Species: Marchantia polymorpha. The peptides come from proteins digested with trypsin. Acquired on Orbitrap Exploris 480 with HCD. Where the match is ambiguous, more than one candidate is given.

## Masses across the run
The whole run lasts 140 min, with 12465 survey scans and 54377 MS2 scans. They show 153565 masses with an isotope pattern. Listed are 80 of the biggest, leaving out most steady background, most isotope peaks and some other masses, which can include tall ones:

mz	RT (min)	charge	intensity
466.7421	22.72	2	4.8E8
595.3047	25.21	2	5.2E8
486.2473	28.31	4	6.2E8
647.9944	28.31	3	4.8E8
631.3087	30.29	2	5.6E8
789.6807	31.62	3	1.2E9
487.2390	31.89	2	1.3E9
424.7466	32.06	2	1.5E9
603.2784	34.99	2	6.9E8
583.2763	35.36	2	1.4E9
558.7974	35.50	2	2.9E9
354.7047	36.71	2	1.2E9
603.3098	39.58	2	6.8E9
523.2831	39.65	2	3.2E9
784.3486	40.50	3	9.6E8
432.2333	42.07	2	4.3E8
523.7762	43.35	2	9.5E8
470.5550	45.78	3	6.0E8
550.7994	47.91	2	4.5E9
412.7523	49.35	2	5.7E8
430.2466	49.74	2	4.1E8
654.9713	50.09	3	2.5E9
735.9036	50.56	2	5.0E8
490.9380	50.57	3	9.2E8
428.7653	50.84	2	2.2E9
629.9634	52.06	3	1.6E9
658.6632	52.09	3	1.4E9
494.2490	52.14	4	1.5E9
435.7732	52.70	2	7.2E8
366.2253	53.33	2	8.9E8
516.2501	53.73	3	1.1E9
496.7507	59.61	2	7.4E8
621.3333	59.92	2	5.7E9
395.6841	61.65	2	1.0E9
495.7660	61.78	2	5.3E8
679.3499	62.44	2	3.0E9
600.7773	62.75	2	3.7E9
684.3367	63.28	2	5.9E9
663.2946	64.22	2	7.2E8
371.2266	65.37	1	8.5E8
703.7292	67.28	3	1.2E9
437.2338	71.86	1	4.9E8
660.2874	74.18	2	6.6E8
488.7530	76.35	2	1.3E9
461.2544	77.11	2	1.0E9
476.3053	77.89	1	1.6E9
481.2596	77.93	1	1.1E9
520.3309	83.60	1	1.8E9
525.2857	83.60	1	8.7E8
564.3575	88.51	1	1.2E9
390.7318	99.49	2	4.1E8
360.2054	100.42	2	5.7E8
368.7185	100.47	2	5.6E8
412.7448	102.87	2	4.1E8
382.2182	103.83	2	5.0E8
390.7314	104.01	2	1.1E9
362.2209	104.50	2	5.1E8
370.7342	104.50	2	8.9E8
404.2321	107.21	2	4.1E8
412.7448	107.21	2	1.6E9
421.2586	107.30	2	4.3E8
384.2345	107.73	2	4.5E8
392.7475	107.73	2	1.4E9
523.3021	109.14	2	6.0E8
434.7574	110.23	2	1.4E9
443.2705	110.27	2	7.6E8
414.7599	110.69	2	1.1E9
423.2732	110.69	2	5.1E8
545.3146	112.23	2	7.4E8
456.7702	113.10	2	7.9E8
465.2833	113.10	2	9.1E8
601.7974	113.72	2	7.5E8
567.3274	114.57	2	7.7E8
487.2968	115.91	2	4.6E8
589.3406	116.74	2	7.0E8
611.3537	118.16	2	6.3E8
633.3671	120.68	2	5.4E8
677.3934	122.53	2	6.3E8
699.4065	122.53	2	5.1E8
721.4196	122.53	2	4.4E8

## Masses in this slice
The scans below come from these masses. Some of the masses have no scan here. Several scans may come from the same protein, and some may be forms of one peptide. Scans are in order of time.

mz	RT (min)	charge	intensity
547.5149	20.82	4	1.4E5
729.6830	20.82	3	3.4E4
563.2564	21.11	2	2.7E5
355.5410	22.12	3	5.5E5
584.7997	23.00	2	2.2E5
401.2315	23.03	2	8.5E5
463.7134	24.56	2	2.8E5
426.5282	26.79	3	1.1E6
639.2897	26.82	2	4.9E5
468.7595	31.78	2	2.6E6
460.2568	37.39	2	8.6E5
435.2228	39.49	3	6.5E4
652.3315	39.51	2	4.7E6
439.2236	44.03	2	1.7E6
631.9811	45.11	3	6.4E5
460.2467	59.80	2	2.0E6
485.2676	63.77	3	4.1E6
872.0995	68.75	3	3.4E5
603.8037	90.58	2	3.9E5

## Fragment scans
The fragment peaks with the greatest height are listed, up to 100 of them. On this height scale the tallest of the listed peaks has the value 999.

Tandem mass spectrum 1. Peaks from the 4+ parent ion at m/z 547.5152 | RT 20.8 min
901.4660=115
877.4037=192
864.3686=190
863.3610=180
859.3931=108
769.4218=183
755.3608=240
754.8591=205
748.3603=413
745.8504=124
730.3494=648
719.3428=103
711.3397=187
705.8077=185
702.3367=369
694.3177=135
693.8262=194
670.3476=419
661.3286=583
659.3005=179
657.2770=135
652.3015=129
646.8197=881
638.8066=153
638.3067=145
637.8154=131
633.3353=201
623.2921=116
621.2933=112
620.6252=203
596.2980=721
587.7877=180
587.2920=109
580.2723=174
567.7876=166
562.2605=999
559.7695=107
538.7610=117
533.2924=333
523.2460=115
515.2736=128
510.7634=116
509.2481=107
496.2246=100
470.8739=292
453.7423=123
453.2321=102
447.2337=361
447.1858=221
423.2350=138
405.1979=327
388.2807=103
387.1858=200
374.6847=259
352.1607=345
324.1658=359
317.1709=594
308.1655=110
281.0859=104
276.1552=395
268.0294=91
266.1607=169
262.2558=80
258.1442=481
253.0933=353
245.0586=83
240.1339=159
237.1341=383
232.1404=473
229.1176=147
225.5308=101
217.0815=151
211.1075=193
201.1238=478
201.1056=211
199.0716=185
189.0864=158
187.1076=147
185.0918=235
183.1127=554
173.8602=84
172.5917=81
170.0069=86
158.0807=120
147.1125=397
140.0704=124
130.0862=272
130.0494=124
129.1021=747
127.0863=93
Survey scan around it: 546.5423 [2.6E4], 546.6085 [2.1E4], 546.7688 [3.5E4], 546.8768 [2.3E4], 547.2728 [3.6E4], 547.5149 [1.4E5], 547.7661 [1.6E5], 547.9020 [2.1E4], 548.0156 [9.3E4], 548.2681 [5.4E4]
ID: EVVHDVSETGNNHVHKEEK (0.99)
Fragment matches:
* 129.1021 = y1-H2O
* 130.0862 = y1-NH3
* 147.1125 = y1
* 187.1076 = internal VS
* 189.0864 = internal SE-CO
* 199.0716 = internal SE-H2O
* 201.1238 = a2
* 211.1075 = b2-H2O
* 217.0815 = internal SE
* 229.1176 = b2
* 237.1341 = internal VH
* 253.0933 = internal HD
* 258.1442 = y2-H2O
* 266.1607 = internal HK
* 276.1552 = y2
* 352.1607 = internal VHD
* 374.6847 = b7-H2O++
* 387.1858 = y3-H2O
* 405.1979 = y3
* 447.2337 = b4-H2O
* 453.7423 = y7++
* 510.7634 = y8++
* 533.2924 = y4
* 562.2605 = b5-H2O
* 567.7876 = y9++
* 580.2723 = b5
* 587.2920 = y10-H2O++
* 587.7877 = y10-NH3++
* 596.2980 = y10++
* 620.6252 = y16+++
* 637.8154 = y11-H2O++
* 638.3067 = y11-NH3++
* 638.8066 = y11-NH3++ isotope
* 646.8197 = y11++
* 661.3286 = b6-H2O
* 670.3476 = y5
* 702.3367 = y12-H2O++
* 711.3397 = y12++
* 745.8504 = y13-H2O++
* 748.3603 = b7-H2O
* 754.8591 = y13++
* 755.3608 = y13++ isotope
* 769.4218 = y6
* 877.4037 = b8-H2O

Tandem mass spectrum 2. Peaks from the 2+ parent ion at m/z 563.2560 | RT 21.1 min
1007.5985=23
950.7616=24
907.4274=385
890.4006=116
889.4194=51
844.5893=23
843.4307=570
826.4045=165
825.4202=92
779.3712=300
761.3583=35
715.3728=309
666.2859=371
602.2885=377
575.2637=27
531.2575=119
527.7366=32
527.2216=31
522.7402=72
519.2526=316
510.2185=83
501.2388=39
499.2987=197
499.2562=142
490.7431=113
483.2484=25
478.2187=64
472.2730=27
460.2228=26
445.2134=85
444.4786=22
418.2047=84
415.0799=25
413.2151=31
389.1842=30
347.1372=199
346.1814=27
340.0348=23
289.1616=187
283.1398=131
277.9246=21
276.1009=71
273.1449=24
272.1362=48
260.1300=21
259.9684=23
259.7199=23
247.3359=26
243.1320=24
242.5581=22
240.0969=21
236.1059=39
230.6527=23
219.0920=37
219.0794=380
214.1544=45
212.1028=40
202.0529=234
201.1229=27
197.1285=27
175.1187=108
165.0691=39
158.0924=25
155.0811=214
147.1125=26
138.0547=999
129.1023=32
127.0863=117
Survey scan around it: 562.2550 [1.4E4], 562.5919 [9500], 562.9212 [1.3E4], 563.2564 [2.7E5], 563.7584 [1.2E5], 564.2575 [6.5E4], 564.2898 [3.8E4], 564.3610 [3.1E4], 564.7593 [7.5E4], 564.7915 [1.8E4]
ID: AM(+15.99)QLM(+15.99)TENR (0.99)
Fragment matches:
* 155.0811 = b2-CH4SO
* 158.0924 = y1-NH3
* 175.1187 = y1
* 219.0794 = b2
* 260.1300 = y4++
* 272.1362 = y2-NH3
* 283.1398 = b3-CH4SO
* 289.1616 = y2
* 347.1372 = b3
* 389.1842 = internal M(+15.99)QL
* 418.2047 = y3
* 445.2134 = y7-H2O++
* 460.2228 = b4
* 501.2388 = y4-H2O
* 519.2526 = y4
* 527.7366 = y8++
* 531.2575 = prec-CH4SO++
* 602.2885 = y5-CH4SO
* 666.2859 = y5
* 715.3728 = y6-CH4SO
* 761.3583 = y6-H2O
* 779.3712 = y6
* 843.4307 = y7-CH4SO
* 889.4194 = y7-H2O
* 890.4006 = y7-NH3
* 907.4274 = y7

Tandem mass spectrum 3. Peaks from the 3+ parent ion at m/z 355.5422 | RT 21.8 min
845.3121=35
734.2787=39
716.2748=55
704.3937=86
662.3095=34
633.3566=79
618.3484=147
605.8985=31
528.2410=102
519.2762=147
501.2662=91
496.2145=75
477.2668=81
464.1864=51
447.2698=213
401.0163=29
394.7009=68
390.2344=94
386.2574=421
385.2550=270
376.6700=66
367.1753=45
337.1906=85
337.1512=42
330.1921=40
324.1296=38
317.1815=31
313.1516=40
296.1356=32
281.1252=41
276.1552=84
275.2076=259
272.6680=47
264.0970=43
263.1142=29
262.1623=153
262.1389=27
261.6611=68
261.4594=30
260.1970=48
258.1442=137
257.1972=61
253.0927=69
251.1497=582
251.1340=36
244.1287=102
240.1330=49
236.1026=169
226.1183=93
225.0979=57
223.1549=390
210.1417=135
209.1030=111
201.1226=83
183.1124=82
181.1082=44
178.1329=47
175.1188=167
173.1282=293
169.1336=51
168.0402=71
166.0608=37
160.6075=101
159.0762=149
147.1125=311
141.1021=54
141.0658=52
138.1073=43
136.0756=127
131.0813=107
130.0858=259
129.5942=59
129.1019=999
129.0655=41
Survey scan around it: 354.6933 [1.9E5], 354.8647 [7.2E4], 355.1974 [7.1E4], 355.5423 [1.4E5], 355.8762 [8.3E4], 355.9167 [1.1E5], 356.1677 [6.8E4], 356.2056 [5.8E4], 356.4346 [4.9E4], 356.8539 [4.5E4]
ID: HIPVVEDKK (0.99)
Fragment matches:
* 129.1019 = y1-H2O
* 129.5942 = y2-NH3++
* 130.0858 = y1-NH3
* 138.1073 = y2++
* 147.1125 = y1
* 223.1549 = a2
* 251.1340 = y4-H2O++
* 251.1497 = b2
* 257.1972 = y2-H2O
* 275.2076 = y2
* 330.1921 = b3-H2O
* 390.2344 = y3
* 447.2698 = b4
* 501.2662 = y4-H2O
* 519.2762 = y4
* 618.3484 = y5

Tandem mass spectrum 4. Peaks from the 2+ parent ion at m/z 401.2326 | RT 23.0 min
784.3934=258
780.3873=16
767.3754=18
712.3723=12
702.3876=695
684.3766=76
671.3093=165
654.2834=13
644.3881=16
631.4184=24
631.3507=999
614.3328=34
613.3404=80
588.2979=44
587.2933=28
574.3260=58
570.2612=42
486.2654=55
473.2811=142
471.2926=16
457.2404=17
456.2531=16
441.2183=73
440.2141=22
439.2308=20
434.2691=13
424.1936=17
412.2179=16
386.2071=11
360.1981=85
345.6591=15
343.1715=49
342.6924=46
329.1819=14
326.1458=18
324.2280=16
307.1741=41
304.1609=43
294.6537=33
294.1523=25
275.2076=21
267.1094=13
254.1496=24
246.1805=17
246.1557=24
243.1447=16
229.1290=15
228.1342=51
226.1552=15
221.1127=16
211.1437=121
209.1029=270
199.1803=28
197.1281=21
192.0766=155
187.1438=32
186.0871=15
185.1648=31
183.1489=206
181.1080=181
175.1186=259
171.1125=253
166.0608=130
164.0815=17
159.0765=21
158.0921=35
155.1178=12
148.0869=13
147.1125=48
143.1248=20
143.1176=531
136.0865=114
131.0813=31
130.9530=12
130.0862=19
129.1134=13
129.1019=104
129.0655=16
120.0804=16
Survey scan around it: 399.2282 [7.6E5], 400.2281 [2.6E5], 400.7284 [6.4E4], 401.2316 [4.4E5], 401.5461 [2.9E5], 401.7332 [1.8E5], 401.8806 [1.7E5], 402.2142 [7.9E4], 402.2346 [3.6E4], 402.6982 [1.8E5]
ID: VAGTLNAR (0.99)
Fragment matches:
* 129.0655 = internal AG
* 129.1134 = imm(R)
* 131.0813 = internal GT-CO
* 143.1176 = a2
* 158.0921 = y1-NH3
* 159.0765 = internal GT
* 171.1125 = b2
* 175.1186 = y1
* 186.0871 = internal NA
* 228.1342 = b3
* 229.1290 = y2-NH3
* 246.1557 = y2
* 307.1741 = y6-H2O++
* 329.1819 = b4
* 342.6924 = y7-H2O++
* 343.1715 = y3-NH3
* 360.1981 = y3
* 456.2531 = y4-NH3
* 473.2811 = y4
* 574.3260 = y5
* 613.3404 = y6-H2O
* 631.3507 = y6
* 684.3766 = y7-H2O
* 702.3876 = y7
Likely co-fragmented peptide: AHPLLTEHER [z=3] - b2 209.1029, y2 304.1609, y3 441.2183, y4 570.2612, y5 671.3093, y6 784.3934

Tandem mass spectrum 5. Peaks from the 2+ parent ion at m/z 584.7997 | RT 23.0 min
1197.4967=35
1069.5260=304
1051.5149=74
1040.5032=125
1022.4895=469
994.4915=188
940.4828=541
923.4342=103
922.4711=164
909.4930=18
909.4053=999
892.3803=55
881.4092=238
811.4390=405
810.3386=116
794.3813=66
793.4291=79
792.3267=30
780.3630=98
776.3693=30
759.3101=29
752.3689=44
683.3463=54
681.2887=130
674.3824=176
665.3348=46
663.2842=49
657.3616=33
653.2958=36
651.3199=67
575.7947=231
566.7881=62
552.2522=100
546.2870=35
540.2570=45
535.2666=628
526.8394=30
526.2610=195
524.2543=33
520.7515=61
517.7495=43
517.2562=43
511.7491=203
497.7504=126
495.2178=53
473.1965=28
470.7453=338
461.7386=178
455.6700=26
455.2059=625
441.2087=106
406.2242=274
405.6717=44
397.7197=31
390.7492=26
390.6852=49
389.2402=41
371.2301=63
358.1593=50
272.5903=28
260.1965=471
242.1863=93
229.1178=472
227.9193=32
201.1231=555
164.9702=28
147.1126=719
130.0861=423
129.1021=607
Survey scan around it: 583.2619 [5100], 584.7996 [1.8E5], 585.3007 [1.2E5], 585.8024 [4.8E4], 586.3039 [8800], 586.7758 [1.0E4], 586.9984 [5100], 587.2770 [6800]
ID: VEEHREELK (0.99)
Fragment matches:
* 129.1021 = y1-H2O
* 130.0861 = y1-NH3
* 147.1126 = y1
* 201.1231 = a2
* 229.1178 = b2
* 242.1863 = y2-H2O
* 260.1965 = y2
* 358.1593 = b3
* 371.2301 = y3-H2O
* 389.2402 = y3
* 390.6852 = b6++
* 406.2242 = y6++
* 455.2059 = b7++
* 461.7386 = y7-H2O++
* 470.7453 = y7++
* 495.2178 = b4
* 511.7491 = b8++
* 526.2610 = y8-H2O++
* 535.2666 = y8++
* 552.2522 = internal EEHR
* 575.7947 = prec-H2O++
* 651.3199 = b5
* 657.3616 = y5-NH3
* 674.3824 = y5
* 752.3689 = a6
* 780.3630 = b6
* 793.4291 = y6-H2O
* 811.4390 = y6
* 881.4092 = a7
* 892.3803 = b7-NH3
* 909.4053 = b7
* 922.4711 = y7-H2O
* 940.4828 = y7
* 994.4915 = a8
* 1022.4895 = b8
* 1051.5149 = y8-H2O
* 1069.5260 = y8

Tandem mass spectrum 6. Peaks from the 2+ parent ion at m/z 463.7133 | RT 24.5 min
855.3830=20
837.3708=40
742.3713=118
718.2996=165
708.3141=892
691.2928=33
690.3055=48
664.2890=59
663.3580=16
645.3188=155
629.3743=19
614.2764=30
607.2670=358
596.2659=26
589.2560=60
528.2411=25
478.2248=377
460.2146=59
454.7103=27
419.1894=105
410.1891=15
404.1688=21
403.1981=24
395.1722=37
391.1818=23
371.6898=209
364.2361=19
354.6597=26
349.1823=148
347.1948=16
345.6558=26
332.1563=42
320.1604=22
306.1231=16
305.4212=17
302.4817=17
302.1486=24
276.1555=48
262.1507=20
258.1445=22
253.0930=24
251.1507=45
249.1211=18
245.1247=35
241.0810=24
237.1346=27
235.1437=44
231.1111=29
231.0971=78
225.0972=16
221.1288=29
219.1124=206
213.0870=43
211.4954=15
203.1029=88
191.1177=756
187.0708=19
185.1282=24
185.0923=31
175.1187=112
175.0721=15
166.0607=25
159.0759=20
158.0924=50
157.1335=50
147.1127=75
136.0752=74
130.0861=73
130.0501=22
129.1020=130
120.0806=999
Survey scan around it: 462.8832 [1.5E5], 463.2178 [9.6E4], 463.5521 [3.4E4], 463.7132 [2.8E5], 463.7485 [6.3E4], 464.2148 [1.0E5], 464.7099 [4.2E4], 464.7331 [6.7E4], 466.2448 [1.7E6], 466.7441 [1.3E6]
ID: AFTEESSR (0.99)
Fragment matches:
* 120.0806 = imm(F)
* 158.0924 = y1-NH3
* 175.0721 = internal SS
* 175.1187 = y1
* 191.1177 = a2
* 203.1029 = internal TE-CO
* 213.0870 = internal TE-H2O
* 219.1124 = b2
* 221.1288 = internal FT-CO
* 231.0971 = internal TE
* 231.1111 = internal FT-H2O
* 245.1247 = y2-NH3
* 249.1211 = internal FT
* 262.1507 = y2
* 302.1486 = b3-H2O
* 320.1604 = b3
* 332.1563 = y3-NH3
* 345.6558 = y6-H2O++
* 349.1823 = y3
* 354.6597 = y6++
* 419.1894 = y7-H2O++
* 454.7103 = prec-H2O++
* 460.2146 = y4-H2O
* 478.2248 = y4
* 589.2560 = y5-H2O
* 607.2670 = y5
* 690.3055 = y6-H2O
* 691.2928 = y6-NH3
* 708.3141 = y6
* 837.3708 = y7-H2O
* 855.3830 = y7

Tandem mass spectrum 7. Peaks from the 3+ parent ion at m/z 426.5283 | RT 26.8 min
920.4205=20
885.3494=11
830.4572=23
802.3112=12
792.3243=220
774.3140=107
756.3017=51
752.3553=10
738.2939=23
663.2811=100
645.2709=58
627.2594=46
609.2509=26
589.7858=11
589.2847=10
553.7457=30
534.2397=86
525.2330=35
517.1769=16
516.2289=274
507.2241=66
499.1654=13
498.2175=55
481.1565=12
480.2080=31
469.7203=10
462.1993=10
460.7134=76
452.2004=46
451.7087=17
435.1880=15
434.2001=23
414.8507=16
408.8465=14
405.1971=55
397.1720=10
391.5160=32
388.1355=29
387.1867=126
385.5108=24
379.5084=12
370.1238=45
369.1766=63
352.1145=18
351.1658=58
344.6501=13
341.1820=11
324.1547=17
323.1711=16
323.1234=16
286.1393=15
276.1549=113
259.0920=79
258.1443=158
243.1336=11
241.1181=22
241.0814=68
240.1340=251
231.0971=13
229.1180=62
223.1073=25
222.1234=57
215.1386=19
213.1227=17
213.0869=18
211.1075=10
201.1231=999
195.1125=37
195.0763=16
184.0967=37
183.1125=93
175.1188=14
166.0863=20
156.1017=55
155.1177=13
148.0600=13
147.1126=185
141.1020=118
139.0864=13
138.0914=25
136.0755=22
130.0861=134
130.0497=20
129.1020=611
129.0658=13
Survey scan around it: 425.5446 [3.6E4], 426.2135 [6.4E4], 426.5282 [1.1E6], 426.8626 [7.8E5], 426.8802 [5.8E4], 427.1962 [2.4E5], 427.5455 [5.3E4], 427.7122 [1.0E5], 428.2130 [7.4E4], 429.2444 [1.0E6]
ID: DLEKEEEEEK (0.99)
Fragment matches:
* 129.1020 = y1-H2O
* 130.0861 = y1-NH3
* 147.1126 = y1
* 201.1231 = a2
* 211.1075 = b2-H2O
* 215.1386 = internal LE-CO
* 229.1180 = b2
* 231.0971 = internal EE-CO
* 241.0814 = internal EE-H2O
* 243.1336 = internal LE
* 258.1443 = y2-H2O
* 259.0920 = internal EE
* 276.1549 = y2
* 370.1238 = internal EEE-H2O
* 387.1867 = y3-H2O
* 388.1355 = internal EEE
* 405.1971 = y3
* 451.7087 = y7-H2O++
* 452.2004 = y7-NH3++
* 460.7134 = y7++
* 516.2289 = y4-H2O
* 517.1769 = internal EEEE
* 525.2330 = y8++
* 534.2397 = y4
* 645.2709 = y5-H2O
* 663.2811 = y5
* 774.3140 = y6-H2O
* 792.3243 = y6
* 920.4205 = y7

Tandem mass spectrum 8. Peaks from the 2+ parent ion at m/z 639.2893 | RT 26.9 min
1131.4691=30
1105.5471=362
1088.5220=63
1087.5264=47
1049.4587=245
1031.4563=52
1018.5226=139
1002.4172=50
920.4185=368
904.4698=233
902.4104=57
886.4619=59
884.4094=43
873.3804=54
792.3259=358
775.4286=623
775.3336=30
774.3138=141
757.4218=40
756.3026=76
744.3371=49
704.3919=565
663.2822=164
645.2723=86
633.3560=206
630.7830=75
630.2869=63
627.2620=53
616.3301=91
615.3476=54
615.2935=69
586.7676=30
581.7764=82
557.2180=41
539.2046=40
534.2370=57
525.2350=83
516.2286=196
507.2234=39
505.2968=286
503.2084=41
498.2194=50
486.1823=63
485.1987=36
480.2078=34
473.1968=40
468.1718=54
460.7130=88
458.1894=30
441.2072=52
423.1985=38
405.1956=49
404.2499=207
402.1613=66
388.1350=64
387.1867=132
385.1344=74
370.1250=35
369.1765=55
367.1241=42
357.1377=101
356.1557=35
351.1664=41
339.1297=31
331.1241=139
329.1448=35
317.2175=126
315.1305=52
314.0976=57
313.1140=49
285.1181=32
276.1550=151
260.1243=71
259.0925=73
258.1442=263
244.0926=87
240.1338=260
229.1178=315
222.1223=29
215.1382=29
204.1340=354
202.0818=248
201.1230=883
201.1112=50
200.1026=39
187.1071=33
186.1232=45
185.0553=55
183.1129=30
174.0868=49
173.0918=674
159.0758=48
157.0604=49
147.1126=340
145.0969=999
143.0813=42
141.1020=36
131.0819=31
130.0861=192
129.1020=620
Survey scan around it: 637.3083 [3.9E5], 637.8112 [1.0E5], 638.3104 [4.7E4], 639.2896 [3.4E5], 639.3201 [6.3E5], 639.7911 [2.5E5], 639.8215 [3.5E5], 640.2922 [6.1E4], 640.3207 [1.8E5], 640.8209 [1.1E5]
Same neutral mass as scan 7, in a different charge state and at about the same time. Recurring here: scan 7's y2, y3, y4, y5, y6, y7, y7++ and y8++.
ID: DLEKEEEEEK (0.99)
Fragment matches:
* 129.1020 = y1-H2O
* 130.0861 = y1-NH3
* 147.1126 = y1
* 201.1230 = a2
* 229.1178 = b2
* 258.1442 = y2-H2O
* 276.1550 = y2
* 370.1250 = internal EEE-H2O
* 387.1867 = y3-H2O
* 388.1350 = internal EEE
* 405.1956 = y3
* 460.7130 = y7++
* 516.2286 = y4-H2O
* 525.2350 = y8++
* 534.2370 = y4
* 581.7764 = y9++
* 615.2935 = b5
* 630.2869 = prec-H2O++
* 630.7830 = prec-NH3++
* 645.2723 = y5-H2O
* 663.2822 = y5
* 744.3371 = b6
* 774.3138 = y6-H2O
* 792.3259 = y6
* 873.3804 = b7
* 902.4104 = y7-H2O
* 920.4185 = y7
* 1002.4172 = b8
* 1031.4563 = y8-H2O
* 1049.4587 = y8
* 1131.4691 = b9
Likely co-fragmented peptide: TASNEAAQTSIGK [z=2] - b2 173.0918, y2 204.1340, b3 260.1243, y3 317.2175, y4 404.2499, b5 503.2084, y5 505.2968, y6 633.3560, y7 704.3919, y8 775.4286, y9 904.4698, y11 1105.5471

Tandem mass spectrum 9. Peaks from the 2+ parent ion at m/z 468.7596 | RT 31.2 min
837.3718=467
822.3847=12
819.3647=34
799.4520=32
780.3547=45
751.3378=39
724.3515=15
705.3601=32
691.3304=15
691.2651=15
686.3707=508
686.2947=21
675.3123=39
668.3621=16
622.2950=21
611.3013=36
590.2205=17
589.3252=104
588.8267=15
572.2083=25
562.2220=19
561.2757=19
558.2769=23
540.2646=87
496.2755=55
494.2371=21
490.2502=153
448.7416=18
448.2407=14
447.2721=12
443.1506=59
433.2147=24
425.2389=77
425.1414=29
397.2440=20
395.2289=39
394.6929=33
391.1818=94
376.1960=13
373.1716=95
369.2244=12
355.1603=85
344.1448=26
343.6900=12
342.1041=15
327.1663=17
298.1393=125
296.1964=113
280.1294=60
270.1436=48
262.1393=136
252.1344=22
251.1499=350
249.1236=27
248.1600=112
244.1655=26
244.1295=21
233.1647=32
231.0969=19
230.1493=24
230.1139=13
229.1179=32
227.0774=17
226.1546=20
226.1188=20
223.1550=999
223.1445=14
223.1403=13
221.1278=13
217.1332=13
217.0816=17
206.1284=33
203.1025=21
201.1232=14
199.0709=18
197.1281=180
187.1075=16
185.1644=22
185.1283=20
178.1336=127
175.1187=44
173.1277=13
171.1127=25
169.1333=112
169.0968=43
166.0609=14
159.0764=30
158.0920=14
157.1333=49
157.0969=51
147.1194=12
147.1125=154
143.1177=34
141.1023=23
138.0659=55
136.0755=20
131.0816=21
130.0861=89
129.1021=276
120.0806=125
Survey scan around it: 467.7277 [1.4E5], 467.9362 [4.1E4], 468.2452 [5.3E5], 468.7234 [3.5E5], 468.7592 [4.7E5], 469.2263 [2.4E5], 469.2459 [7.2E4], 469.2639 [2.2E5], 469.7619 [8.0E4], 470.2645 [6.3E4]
Compared with scan 3, this peptide measures about 128.10 Da lighter. Shared peaks include scan 3's b2, b4 and y1. Moved by the same mass: that scan's y3 to 262.1393 (y2 here), y4 to 391.1818 (y3 here), y5 to 490.2502 (y4 here).
ID: HIPVVEDK (0.99)
Fragment matches:
* 129.1021 = y1-H2O
* 130.0861 = y1-NH3
* 147.1125 = y1
* 169.1333 = internal PV-CO
* 197.1281 = internal PV
* 201.1232 = internal VE-CO
* 223.1550 = a2
* 229.1179 = internal VE
* 244.1295 = y2-H2O
* 251.1499 = b2
* 262.1393 = y2
* 296.1964 = internal PVV
* 343.6900 = y6++
* 344.1448 = internal VED
* 373.1716 = y3-H2O
* 391.1818 = y3
* 425.2389 = internal PVVE
* 447.2721 = b4
* 490.2502 = y4
* 540.2646 = internal PVVED
* 668.3621 = y6-H2O
* 686.3707 = y6
* 799.4520 = y7

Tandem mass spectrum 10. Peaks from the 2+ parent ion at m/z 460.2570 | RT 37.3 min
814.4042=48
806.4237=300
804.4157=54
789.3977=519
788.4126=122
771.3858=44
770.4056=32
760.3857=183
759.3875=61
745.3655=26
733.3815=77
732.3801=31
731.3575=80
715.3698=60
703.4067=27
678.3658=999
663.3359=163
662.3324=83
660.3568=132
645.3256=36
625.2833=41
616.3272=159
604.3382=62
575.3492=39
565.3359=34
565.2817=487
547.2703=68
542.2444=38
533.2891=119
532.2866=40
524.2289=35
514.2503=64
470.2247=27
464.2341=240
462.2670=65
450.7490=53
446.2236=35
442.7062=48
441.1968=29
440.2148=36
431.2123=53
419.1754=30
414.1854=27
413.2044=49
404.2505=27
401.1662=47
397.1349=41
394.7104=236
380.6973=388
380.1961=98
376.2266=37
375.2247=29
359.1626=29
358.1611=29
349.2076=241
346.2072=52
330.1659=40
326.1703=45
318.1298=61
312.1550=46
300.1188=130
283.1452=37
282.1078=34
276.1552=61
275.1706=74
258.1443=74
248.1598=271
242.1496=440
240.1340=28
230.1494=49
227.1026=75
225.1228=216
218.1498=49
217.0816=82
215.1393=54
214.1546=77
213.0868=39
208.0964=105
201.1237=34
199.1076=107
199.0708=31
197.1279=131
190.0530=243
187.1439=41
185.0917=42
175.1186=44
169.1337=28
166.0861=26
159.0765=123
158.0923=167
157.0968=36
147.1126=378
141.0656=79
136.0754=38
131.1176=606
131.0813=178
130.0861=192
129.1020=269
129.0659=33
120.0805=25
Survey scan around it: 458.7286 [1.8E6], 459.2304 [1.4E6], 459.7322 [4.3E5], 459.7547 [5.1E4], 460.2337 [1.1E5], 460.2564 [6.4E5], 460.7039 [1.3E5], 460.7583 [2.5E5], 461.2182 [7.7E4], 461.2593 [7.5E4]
ID: IQLTDTTK (0.99)
Fragment matches:
* 129.1020 = y1-H2O
* 130.0861 = y1-NH3
* 147.1126 = y1
* 187.1439 = internal LT-CO
* 197.1279 = internal LT-H2O
* 199.0708 = internal TD-H2O
* 214.1546 = a2
* 215.1393 = internal LT
* 217.0816 = internal TD
* 225.1228 = b2-NH3
* 230.1494 = y2-H2O
* 242.1496 = b2
* 248.1598 = y2
* 283.1452 = y5++
* 300.1188 = internal TDT-H2O
* 312.1550 = internal LTD-H2O
* 318.1298 = internal TDT
* 330.1659 = internal LTD
* 349.2076 = y3
* 394.7104 = y7-H2O++
* 419.1754 = internal TDTT
* 431.2123 = internal LTDT
* 446.2236 = y4-H2O
* 464.2341 = y4
* 547.2703 = y5-H2O
* 565.2817 = y5
* 660.3568 = y6-H2O
* 678.3658 = y6
* 788.4126 = y7-H2O
* 789.3977 = y7-NH3
* 806.4237 = y7

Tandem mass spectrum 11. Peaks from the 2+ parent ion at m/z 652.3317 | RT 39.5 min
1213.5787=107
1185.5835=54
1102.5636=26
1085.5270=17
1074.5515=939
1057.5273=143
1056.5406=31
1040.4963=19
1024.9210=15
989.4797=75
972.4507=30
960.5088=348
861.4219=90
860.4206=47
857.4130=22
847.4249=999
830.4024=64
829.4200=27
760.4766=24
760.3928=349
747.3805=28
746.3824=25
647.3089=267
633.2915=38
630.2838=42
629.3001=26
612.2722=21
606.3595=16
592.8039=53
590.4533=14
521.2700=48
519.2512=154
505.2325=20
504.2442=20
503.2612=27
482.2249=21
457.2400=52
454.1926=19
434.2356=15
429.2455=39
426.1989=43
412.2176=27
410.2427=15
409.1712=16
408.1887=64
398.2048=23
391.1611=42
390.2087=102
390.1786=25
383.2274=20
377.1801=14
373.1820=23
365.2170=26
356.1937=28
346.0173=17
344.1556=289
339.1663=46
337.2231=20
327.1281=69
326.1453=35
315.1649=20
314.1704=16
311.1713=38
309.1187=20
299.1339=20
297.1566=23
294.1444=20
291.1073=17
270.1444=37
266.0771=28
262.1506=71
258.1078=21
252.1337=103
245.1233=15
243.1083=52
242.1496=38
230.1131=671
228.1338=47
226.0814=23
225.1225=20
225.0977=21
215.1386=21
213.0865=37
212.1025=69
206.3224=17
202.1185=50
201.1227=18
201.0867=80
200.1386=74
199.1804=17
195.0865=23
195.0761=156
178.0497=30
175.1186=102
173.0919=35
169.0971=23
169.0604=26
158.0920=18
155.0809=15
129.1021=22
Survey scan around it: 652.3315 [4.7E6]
ID: TQNLSLQEQSR (0.99)
Fragment matches:
* 158.0920 = y1-NH3
* 175.1186 = y1
* 200.1386 = internal NL-CO
* 201.1227 = internal LS
* 202.1185 = a2
* 212.1025 = b2-H2O
* 213.0865 = b2-NH3
* 228.1338 = internal NL
* 230.1131 = b2
* 242.1496 = internal LQ
* 243.1083 = internal QN
* 245.1233 = y2-NH3
* 258.1078 = internal QE
* 262.1506 = y2
* 297.1566 = internal NLS-H2O
* 315.1649 = internal NLS
* 326.1453 = b3-H2O
* 327.1281 = b3-NH3
* 344.1556 = b3
* 356.1937 = internal QNL
* 373.1820 = y3-NH3
* 390.2087 = y3
* 429.2455 = a4
* 457.2400 = b4
* 519.2512 = y4
* 592.8039 = y10-H2O++
* 629.3001 = y5-H2O
* 630.2838 = y5-NH3
* 647.3089 = y5
* 760.3928 = y6
* 829.4200 = y7-H2O
* 830.4024 = y7-NH3
* 847.4249 = y7
* 960.5088 = y8
* 1056.5406 = y9-H2O
* 1057.5273 = y9-NH3
* 1074.5515 = y9
* 1185.5835 = y10-NH3

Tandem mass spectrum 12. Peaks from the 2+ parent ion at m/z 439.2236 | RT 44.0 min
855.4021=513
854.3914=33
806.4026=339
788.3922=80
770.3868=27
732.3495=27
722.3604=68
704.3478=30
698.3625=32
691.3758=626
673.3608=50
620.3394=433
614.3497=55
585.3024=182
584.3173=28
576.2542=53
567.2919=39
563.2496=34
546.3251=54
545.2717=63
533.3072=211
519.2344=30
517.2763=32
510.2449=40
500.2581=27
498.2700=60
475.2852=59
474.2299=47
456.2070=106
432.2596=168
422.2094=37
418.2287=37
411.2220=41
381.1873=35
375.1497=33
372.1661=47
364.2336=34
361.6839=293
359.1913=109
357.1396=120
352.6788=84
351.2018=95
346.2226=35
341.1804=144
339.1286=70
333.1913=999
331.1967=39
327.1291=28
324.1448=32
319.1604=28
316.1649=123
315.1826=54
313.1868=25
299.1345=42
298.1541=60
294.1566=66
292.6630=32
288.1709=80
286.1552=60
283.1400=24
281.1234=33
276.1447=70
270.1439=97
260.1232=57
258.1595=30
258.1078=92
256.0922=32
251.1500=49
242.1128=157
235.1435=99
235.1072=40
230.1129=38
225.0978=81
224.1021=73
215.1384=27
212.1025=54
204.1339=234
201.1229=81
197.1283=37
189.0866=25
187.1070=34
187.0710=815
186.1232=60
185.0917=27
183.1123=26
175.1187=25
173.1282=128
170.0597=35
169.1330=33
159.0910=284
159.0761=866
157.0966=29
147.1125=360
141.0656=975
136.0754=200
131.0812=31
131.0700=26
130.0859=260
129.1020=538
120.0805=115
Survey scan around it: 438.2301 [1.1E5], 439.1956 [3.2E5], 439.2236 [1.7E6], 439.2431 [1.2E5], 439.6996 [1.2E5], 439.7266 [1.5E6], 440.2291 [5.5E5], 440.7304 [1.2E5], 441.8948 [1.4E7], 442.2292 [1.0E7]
ID: ADASTVWK (0.99)
Fragment matches:
* 129.1020 = y1-H2O
* 130.0859 = y1-NH3
* 147.1125 = y1
* 159.0761 = a2
* 159.0910 = imm(W)
* 173.1282 = internal TV-CO
* 183.1123 = internal TV-H2O
* 187.0710 = b2
* 189.0866 = internal ST
* 201.1229 = internal TV
* 230.1129 = a3
* 242.1128 = internal AST-H2O
* 258.1078 = b3
* 258.1595 = internal VW-CO
* 260.1232 = internal AST
* 286.1552 = internal VW
* 315.1826 = y2-H2O
* 316.1649 = y2-NH3
* 327.1291 = b4-H2O
* 333.1913 = y2
* 359.1913 = internal ASTV
* 375.1497 = internal DAST
* 432.2596 = y3
* 474.2299 = internal STVW
* 533.3072 = y4
* 620.3394 = y5
* 673.3608 = y6-H2O
* 691.3758 = y6
* 788.3922 = y7-H2O
* 806.4026 = y7
Likely co-fragmented peptide: HLLYGGGAAGATVK [z=3] - b2 251.1500, b3 364.2336, y5 475.2852, y6 546.3251, b5 584.3173, b7 698.3625

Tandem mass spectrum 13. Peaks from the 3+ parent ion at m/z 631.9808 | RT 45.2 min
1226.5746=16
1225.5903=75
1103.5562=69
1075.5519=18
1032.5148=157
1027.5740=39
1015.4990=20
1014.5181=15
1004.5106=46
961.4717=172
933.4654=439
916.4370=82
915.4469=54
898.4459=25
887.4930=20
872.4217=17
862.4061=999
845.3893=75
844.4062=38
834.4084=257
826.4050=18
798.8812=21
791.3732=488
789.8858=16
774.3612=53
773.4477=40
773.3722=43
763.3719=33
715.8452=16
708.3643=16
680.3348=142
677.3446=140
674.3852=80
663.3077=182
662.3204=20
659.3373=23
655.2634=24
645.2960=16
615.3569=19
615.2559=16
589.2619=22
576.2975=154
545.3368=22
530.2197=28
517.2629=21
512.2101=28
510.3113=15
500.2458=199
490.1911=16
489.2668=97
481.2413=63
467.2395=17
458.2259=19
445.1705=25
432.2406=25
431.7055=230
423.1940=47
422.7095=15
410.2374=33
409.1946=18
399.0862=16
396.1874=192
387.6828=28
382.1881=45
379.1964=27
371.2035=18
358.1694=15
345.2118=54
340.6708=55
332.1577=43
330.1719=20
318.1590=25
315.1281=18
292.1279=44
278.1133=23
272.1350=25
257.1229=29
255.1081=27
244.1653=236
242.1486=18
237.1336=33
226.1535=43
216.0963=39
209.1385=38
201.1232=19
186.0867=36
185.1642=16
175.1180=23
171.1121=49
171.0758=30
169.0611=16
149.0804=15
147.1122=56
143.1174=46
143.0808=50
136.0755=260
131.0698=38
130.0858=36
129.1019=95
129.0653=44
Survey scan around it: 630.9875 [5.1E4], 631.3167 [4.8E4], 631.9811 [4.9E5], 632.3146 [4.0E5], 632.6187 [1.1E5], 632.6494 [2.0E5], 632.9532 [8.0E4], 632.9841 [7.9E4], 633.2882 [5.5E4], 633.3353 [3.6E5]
ID: DRVEYQAVAANTSGSTPK (0.99)
Fragment matches:
* 129.1019 = y1-H2O
* 130.0858 = y1-NH3
* 136.0755 = imm(Y)
* 143.0808 = internal AA
* 143.1174 = internal AV-CO
* 147.1122 = y1
* 171.1121 = internal AV
* 186.0867 = internal AN
* 216.0963 = internal NT
* 226.1535 = y2-H2O
* 242.1486 = internal AVA
* 244.1653 = y2
* 255.1081 = b2-NH3
* 257.1229 = internal AAN
* 272.1350 = b2
* 292.1279 = internal YQ
* 330.1719 = y7-H2O++
* 332.1577 = b5++
* 345.2118 = y3
* 358.1694 = internal AANT
* 371.2035 = b3
* 387.6828 = y8-NH3++
* 396.1874 = b6++
* 423.1940 = b7-NH3++
* 431.7055 = b7++
* 432.2406 = y4
* 458.2259 = y10-H2O++
* 467.2395 = y10++
* 481.2413 = b8++
* 489.2668 = y5
* 500.2458 = b4
* 576.2975 = y6
* 645.2960 = b5-H2O
* 659.3373 = y7-H2O
* 663.3077 = b5
* 677.3446 = y7
* 763.3719 = a6
* 774.3612 = y8-NH3
* 791.3732 = b6
* 834.4084 = a7
* 862.4061 = b7
* 915.4469 = y10-H2O
* 916.4370 = y10-NH3
* 933.4654 = y10
* 961.4717 = b8
* 1004.5106 = a9
* 1032.5148 = b9
* 1075.5519 = a10
* 1103.5562 = b10

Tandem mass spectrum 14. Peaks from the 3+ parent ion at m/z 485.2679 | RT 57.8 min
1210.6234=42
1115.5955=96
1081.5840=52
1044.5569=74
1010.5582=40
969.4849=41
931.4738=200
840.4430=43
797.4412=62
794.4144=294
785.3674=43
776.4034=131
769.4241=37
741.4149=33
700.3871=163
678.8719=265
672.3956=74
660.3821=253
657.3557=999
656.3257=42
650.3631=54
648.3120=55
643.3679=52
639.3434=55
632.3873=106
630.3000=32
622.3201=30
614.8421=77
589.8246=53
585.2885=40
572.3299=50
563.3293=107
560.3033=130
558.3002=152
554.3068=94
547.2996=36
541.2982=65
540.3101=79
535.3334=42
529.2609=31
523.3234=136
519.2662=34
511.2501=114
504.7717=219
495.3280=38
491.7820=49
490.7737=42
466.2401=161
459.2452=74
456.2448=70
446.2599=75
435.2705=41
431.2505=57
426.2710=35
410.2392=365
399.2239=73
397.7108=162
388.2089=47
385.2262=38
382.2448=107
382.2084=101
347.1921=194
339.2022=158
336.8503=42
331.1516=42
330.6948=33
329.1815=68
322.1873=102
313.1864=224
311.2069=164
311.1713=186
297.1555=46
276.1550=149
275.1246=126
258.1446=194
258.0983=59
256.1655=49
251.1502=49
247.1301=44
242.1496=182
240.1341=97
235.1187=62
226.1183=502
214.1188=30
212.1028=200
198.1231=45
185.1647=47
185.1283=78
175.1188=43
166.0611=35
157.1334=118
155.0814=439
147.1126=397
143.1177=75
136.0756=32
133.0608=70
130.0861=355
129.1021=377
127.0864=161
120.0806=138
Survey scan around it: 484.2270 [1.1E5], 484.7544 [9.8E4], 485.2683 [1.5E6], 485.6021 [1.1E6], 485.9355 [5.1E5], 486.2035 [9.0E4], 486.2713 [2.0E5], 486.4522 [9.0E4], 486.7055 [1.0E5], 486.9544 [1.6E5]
ID: no peptide assigned

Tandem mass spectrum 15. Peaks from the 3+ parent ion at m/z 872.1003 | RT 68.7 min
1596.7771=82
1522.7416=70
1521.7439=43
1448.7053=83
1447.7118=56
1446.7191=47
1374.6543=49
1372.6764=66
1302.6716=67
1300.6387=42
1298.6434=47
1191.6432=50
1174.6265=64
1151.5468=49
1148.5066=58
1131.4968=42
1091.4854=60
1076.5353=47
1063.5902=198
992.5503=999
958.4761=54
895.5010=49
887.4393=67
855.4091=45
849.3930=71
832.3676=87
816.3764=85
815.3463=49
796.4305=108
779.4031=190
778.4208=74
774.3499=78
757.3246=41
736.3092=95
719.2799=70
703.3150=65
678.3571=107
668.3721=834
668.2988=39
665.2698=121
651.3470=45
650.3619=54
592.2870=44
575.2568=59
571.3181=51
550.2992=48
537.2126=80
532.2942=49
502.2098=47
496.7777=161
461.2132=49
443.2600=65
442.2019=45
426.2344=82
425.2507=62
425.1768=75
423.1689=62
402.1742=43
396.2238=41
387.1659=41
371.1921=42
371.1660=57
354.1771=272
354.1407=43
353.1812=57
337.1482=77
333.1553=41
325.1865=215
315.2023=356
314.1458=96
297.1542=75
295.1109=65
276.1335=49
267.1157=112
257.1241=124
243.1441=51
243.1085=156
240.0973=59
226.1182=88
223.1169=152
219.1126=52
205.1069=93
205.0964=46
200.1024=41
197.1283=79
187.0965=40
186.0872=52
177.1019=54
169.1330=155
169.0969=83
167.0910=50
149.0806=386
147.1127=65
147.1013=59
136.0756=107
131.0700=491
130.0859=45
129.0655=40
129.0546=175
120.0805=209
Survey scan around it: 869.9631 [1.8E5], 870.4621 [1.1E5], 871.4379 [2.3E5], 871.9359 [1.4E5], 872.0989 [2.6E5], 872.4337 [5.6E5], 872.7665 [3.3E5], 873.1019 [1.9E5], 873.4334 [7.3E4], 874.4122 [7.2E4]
ID: YMQNQALGGQGFQQAPVQPQQPAK (0.99)
Fragment matches:
* 120.0805 = imm(F)
* 130.0859 = y1-NH3
* 136.0756 = imm(Y)
* 147.1127 = y1
* 169.0969 = internal AP
* 169.1330 = internal PV-CO
* 177.1019 = internal GF-CO
* 186.0872 = internal GQ
* 197.1283 = internal PV
* 200.1024 = internal QA
* 205.0964 = internal GF
* 226.1182 = internal QP
* 243.1085 = internal QN
* 257.1241 = internal QQ
* 267.1157 = a2
* 276.1335 = internal FQ
* 295.1109 = b2
* 297.1542 = internal QAP
* 314.1458 = internal NQA
* 315.2023 = y3
* 325.1865 = internal PVQ
* 333.1553 = internal QGF
* 354.1771 = internal QPQ
* 371.1660 = internal QNQ
* 396.2238 = internal QAPV
* 423.1689 = b3
* 425.2507 = y4-H2O
* 426.2344 = y4-NH3
* 442.2019 = internal QNQA
* 443.2600 = y4
* 461.2132 = internal QGFQ
* 496.7777 = y9++
* 502.2098 = internal MQNQ
* 532.2942 = y10++
* 537.2126 = b4
* 550.2992 = internal PVQPQ
* 571.3181 = y5
* 651.3470 = y6-NH3
* 665.2698 = b5
* 668.3721 = y6
* 678.3571 = internal PVQPQQ
* 719.2799 = b6-NH3
* 736.3092 = b6
* 779.4031 = y7-NH3
* 796.4305 = y7
* 832.3676 = b7-NH3
* 849.3930 = b7
* 895.5010 = y8
* 992.5503 = y9
* 1063.5902 = y10
* 1091.4854 = b10
* 1131.4968 = b11-NH3
* 1148.5066 = b11
* 1174.6265 = y11-NH3
* 1191.6432 = y11
* 1302.6716 = y12-NH3

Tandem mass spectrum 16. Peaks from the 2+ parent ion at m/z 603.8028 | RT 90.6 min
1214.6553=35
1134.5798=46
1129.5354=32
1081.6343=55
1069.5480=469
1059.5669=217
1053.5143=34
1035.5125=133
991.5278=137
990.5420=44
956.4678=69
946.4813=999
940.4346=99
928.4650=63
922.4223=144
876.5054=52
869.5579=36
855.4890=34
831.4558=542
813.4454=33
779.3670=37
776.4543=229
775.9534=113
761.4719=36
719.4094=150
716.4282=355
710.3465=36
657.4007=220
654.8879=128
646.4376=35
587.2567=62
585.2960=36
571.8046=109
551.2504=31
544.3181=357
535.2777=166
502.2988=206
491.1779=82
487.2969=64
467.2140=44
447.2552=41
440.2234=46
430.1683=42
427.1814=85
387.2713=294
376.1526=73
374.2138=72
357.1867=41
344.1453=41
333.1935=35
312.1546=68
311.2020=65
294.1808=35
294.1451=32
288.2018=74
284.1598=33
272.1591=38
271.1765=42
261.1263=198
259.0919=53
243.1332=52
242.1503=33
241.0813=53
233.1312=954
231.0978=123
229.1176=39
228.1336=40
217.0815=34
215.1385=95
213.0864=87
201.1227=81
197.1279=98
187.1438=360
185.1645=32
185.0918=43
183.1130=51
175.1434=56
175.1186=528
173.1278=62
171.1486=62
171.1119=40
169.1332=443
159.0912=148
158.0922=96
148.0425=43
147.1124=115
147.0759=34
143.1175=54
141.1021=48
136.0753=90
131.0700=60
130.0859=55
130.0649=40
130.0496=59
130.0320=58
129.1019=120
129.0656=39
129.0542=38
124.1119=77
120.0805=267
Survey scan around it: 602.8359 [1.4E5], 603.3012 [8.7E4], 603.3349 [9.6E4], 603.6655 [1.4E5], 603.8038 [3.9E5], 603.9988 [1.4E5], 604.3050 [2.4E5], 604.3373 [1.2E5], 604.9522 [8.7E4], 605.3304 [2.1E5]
ID: M(+15.99)LDDLTDVLR (0.99)
Fragment matches:
* 158.0922 = y1-NH3
* 175.1186 = y1
* 197.1279 = b2-CH4SO
* 233.1312 = a2
* 261.1263 = b2
* 271.1765 = y2-NH3
* 288.2018 = y2
* 312.1546 = b3-CH4SO
* 344.1453 = internal LDD
* 376.1526 = b3
* 387.2713 = y3
* 427.1814 = b4-CH4SO
* 491.1779 = b4
* 502.2988 = y4
* 571.8046 = prec-CH4SO++
* 716.4282 = y6
* 813.4454 = y7-H2O
* 831.4558 = y7
* 928.4650 = y8-H2O
* 946.4813 = y8
* 1059.5669 = y9

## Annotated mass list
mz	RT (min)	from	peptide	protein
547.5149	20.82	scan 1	EVVHDVSETGNNHVHKEEK	Uncharacterized protein (A0A2R6X9M6)
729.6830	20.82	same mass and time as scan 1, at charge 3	EVVHDVSETGNNHVHKEEK	Uncharacterized protein (A0A2R6X9M6)
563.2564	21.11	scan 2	AM(+15.99)QLM(+15.99)TENR	CBS domain-containing protein (A0A176VE52)
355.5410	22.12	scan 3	HIPVVEDKK	CBS domain-containing protein (A0A176VE52)
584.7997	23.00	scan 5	VEEHREELK	CBS domain-containing protein (A0A176VE52)
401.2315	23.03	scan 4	VAGTLNAR	Uncharacterized protein (A0A2R6X9M6)
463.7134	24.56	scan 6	AFTEESSR	Uncharacterized protein (A0A2R6X9M6)
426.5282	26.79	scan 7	DLEKEEEEEK	Uncharacterized protein (A0A2R6X9M6)
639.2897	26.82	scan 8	DLEKEEEEEK	Uncharacterized protein (A0A2R6X9M6)
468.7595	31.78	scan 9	HIPVVEDK	CBS domain-containing protein (A0A176VE52)
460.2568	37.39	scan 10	IQLTDTTK	1-phosphatidylinositol-4-phosphate 5-kinase (A0A176W926)
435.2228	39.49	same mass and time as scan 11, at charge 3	TQNLSLQEQSR	VHS domain-containing protein (A0A176WGY4)
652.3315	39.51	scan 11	TQNLSLQEQSR	VHS domain-containing protein (A0A176WGY4)
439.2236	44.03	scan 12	ADASTVWK	Uncharacterized protein (A0A2R6X9M6)
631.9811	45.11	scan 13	DRVEYQAVAANTSGSTPK	Uncharacterized protein (A0A2R6X9M6)
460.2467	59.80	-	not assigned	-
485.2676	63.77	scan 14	not assigned	-
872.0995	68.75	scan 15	YMQNQALGGQGFQQAPVQPQQPAK	VHS domain-containing protein (A0A176WGY4)
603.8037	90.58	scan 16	M(+15.99)LDDLTDVLR	Uncharacterized protein (A0A2R6X9M6)

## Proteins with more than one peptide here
- Scans 1, 4, 6, 7, 8, 12, 13 and 16: 7 peptides of Uncharacterized protein (MARPO_0028s0110, A0A2R6X9M6). These scans cover residues 333-340, 713-722, 749-756, 768-785, 869-878, 904-911 and 1000-1018 of its 1121 residues.
- Scans 2, 3, 5 and 9: 4 peptides of CBS domain-containing protein (AXG93_4751s1240, A0A176VE52). These scans cover residues 146-154, 157-165 and 180-188 of its 198 residues.
- Scans 11 and 15: 2 peptides of VHS domain-containing protein (AXG93_1276s1050, A0A176WGY4). These scans cover residues 597-631 of its 668 residues.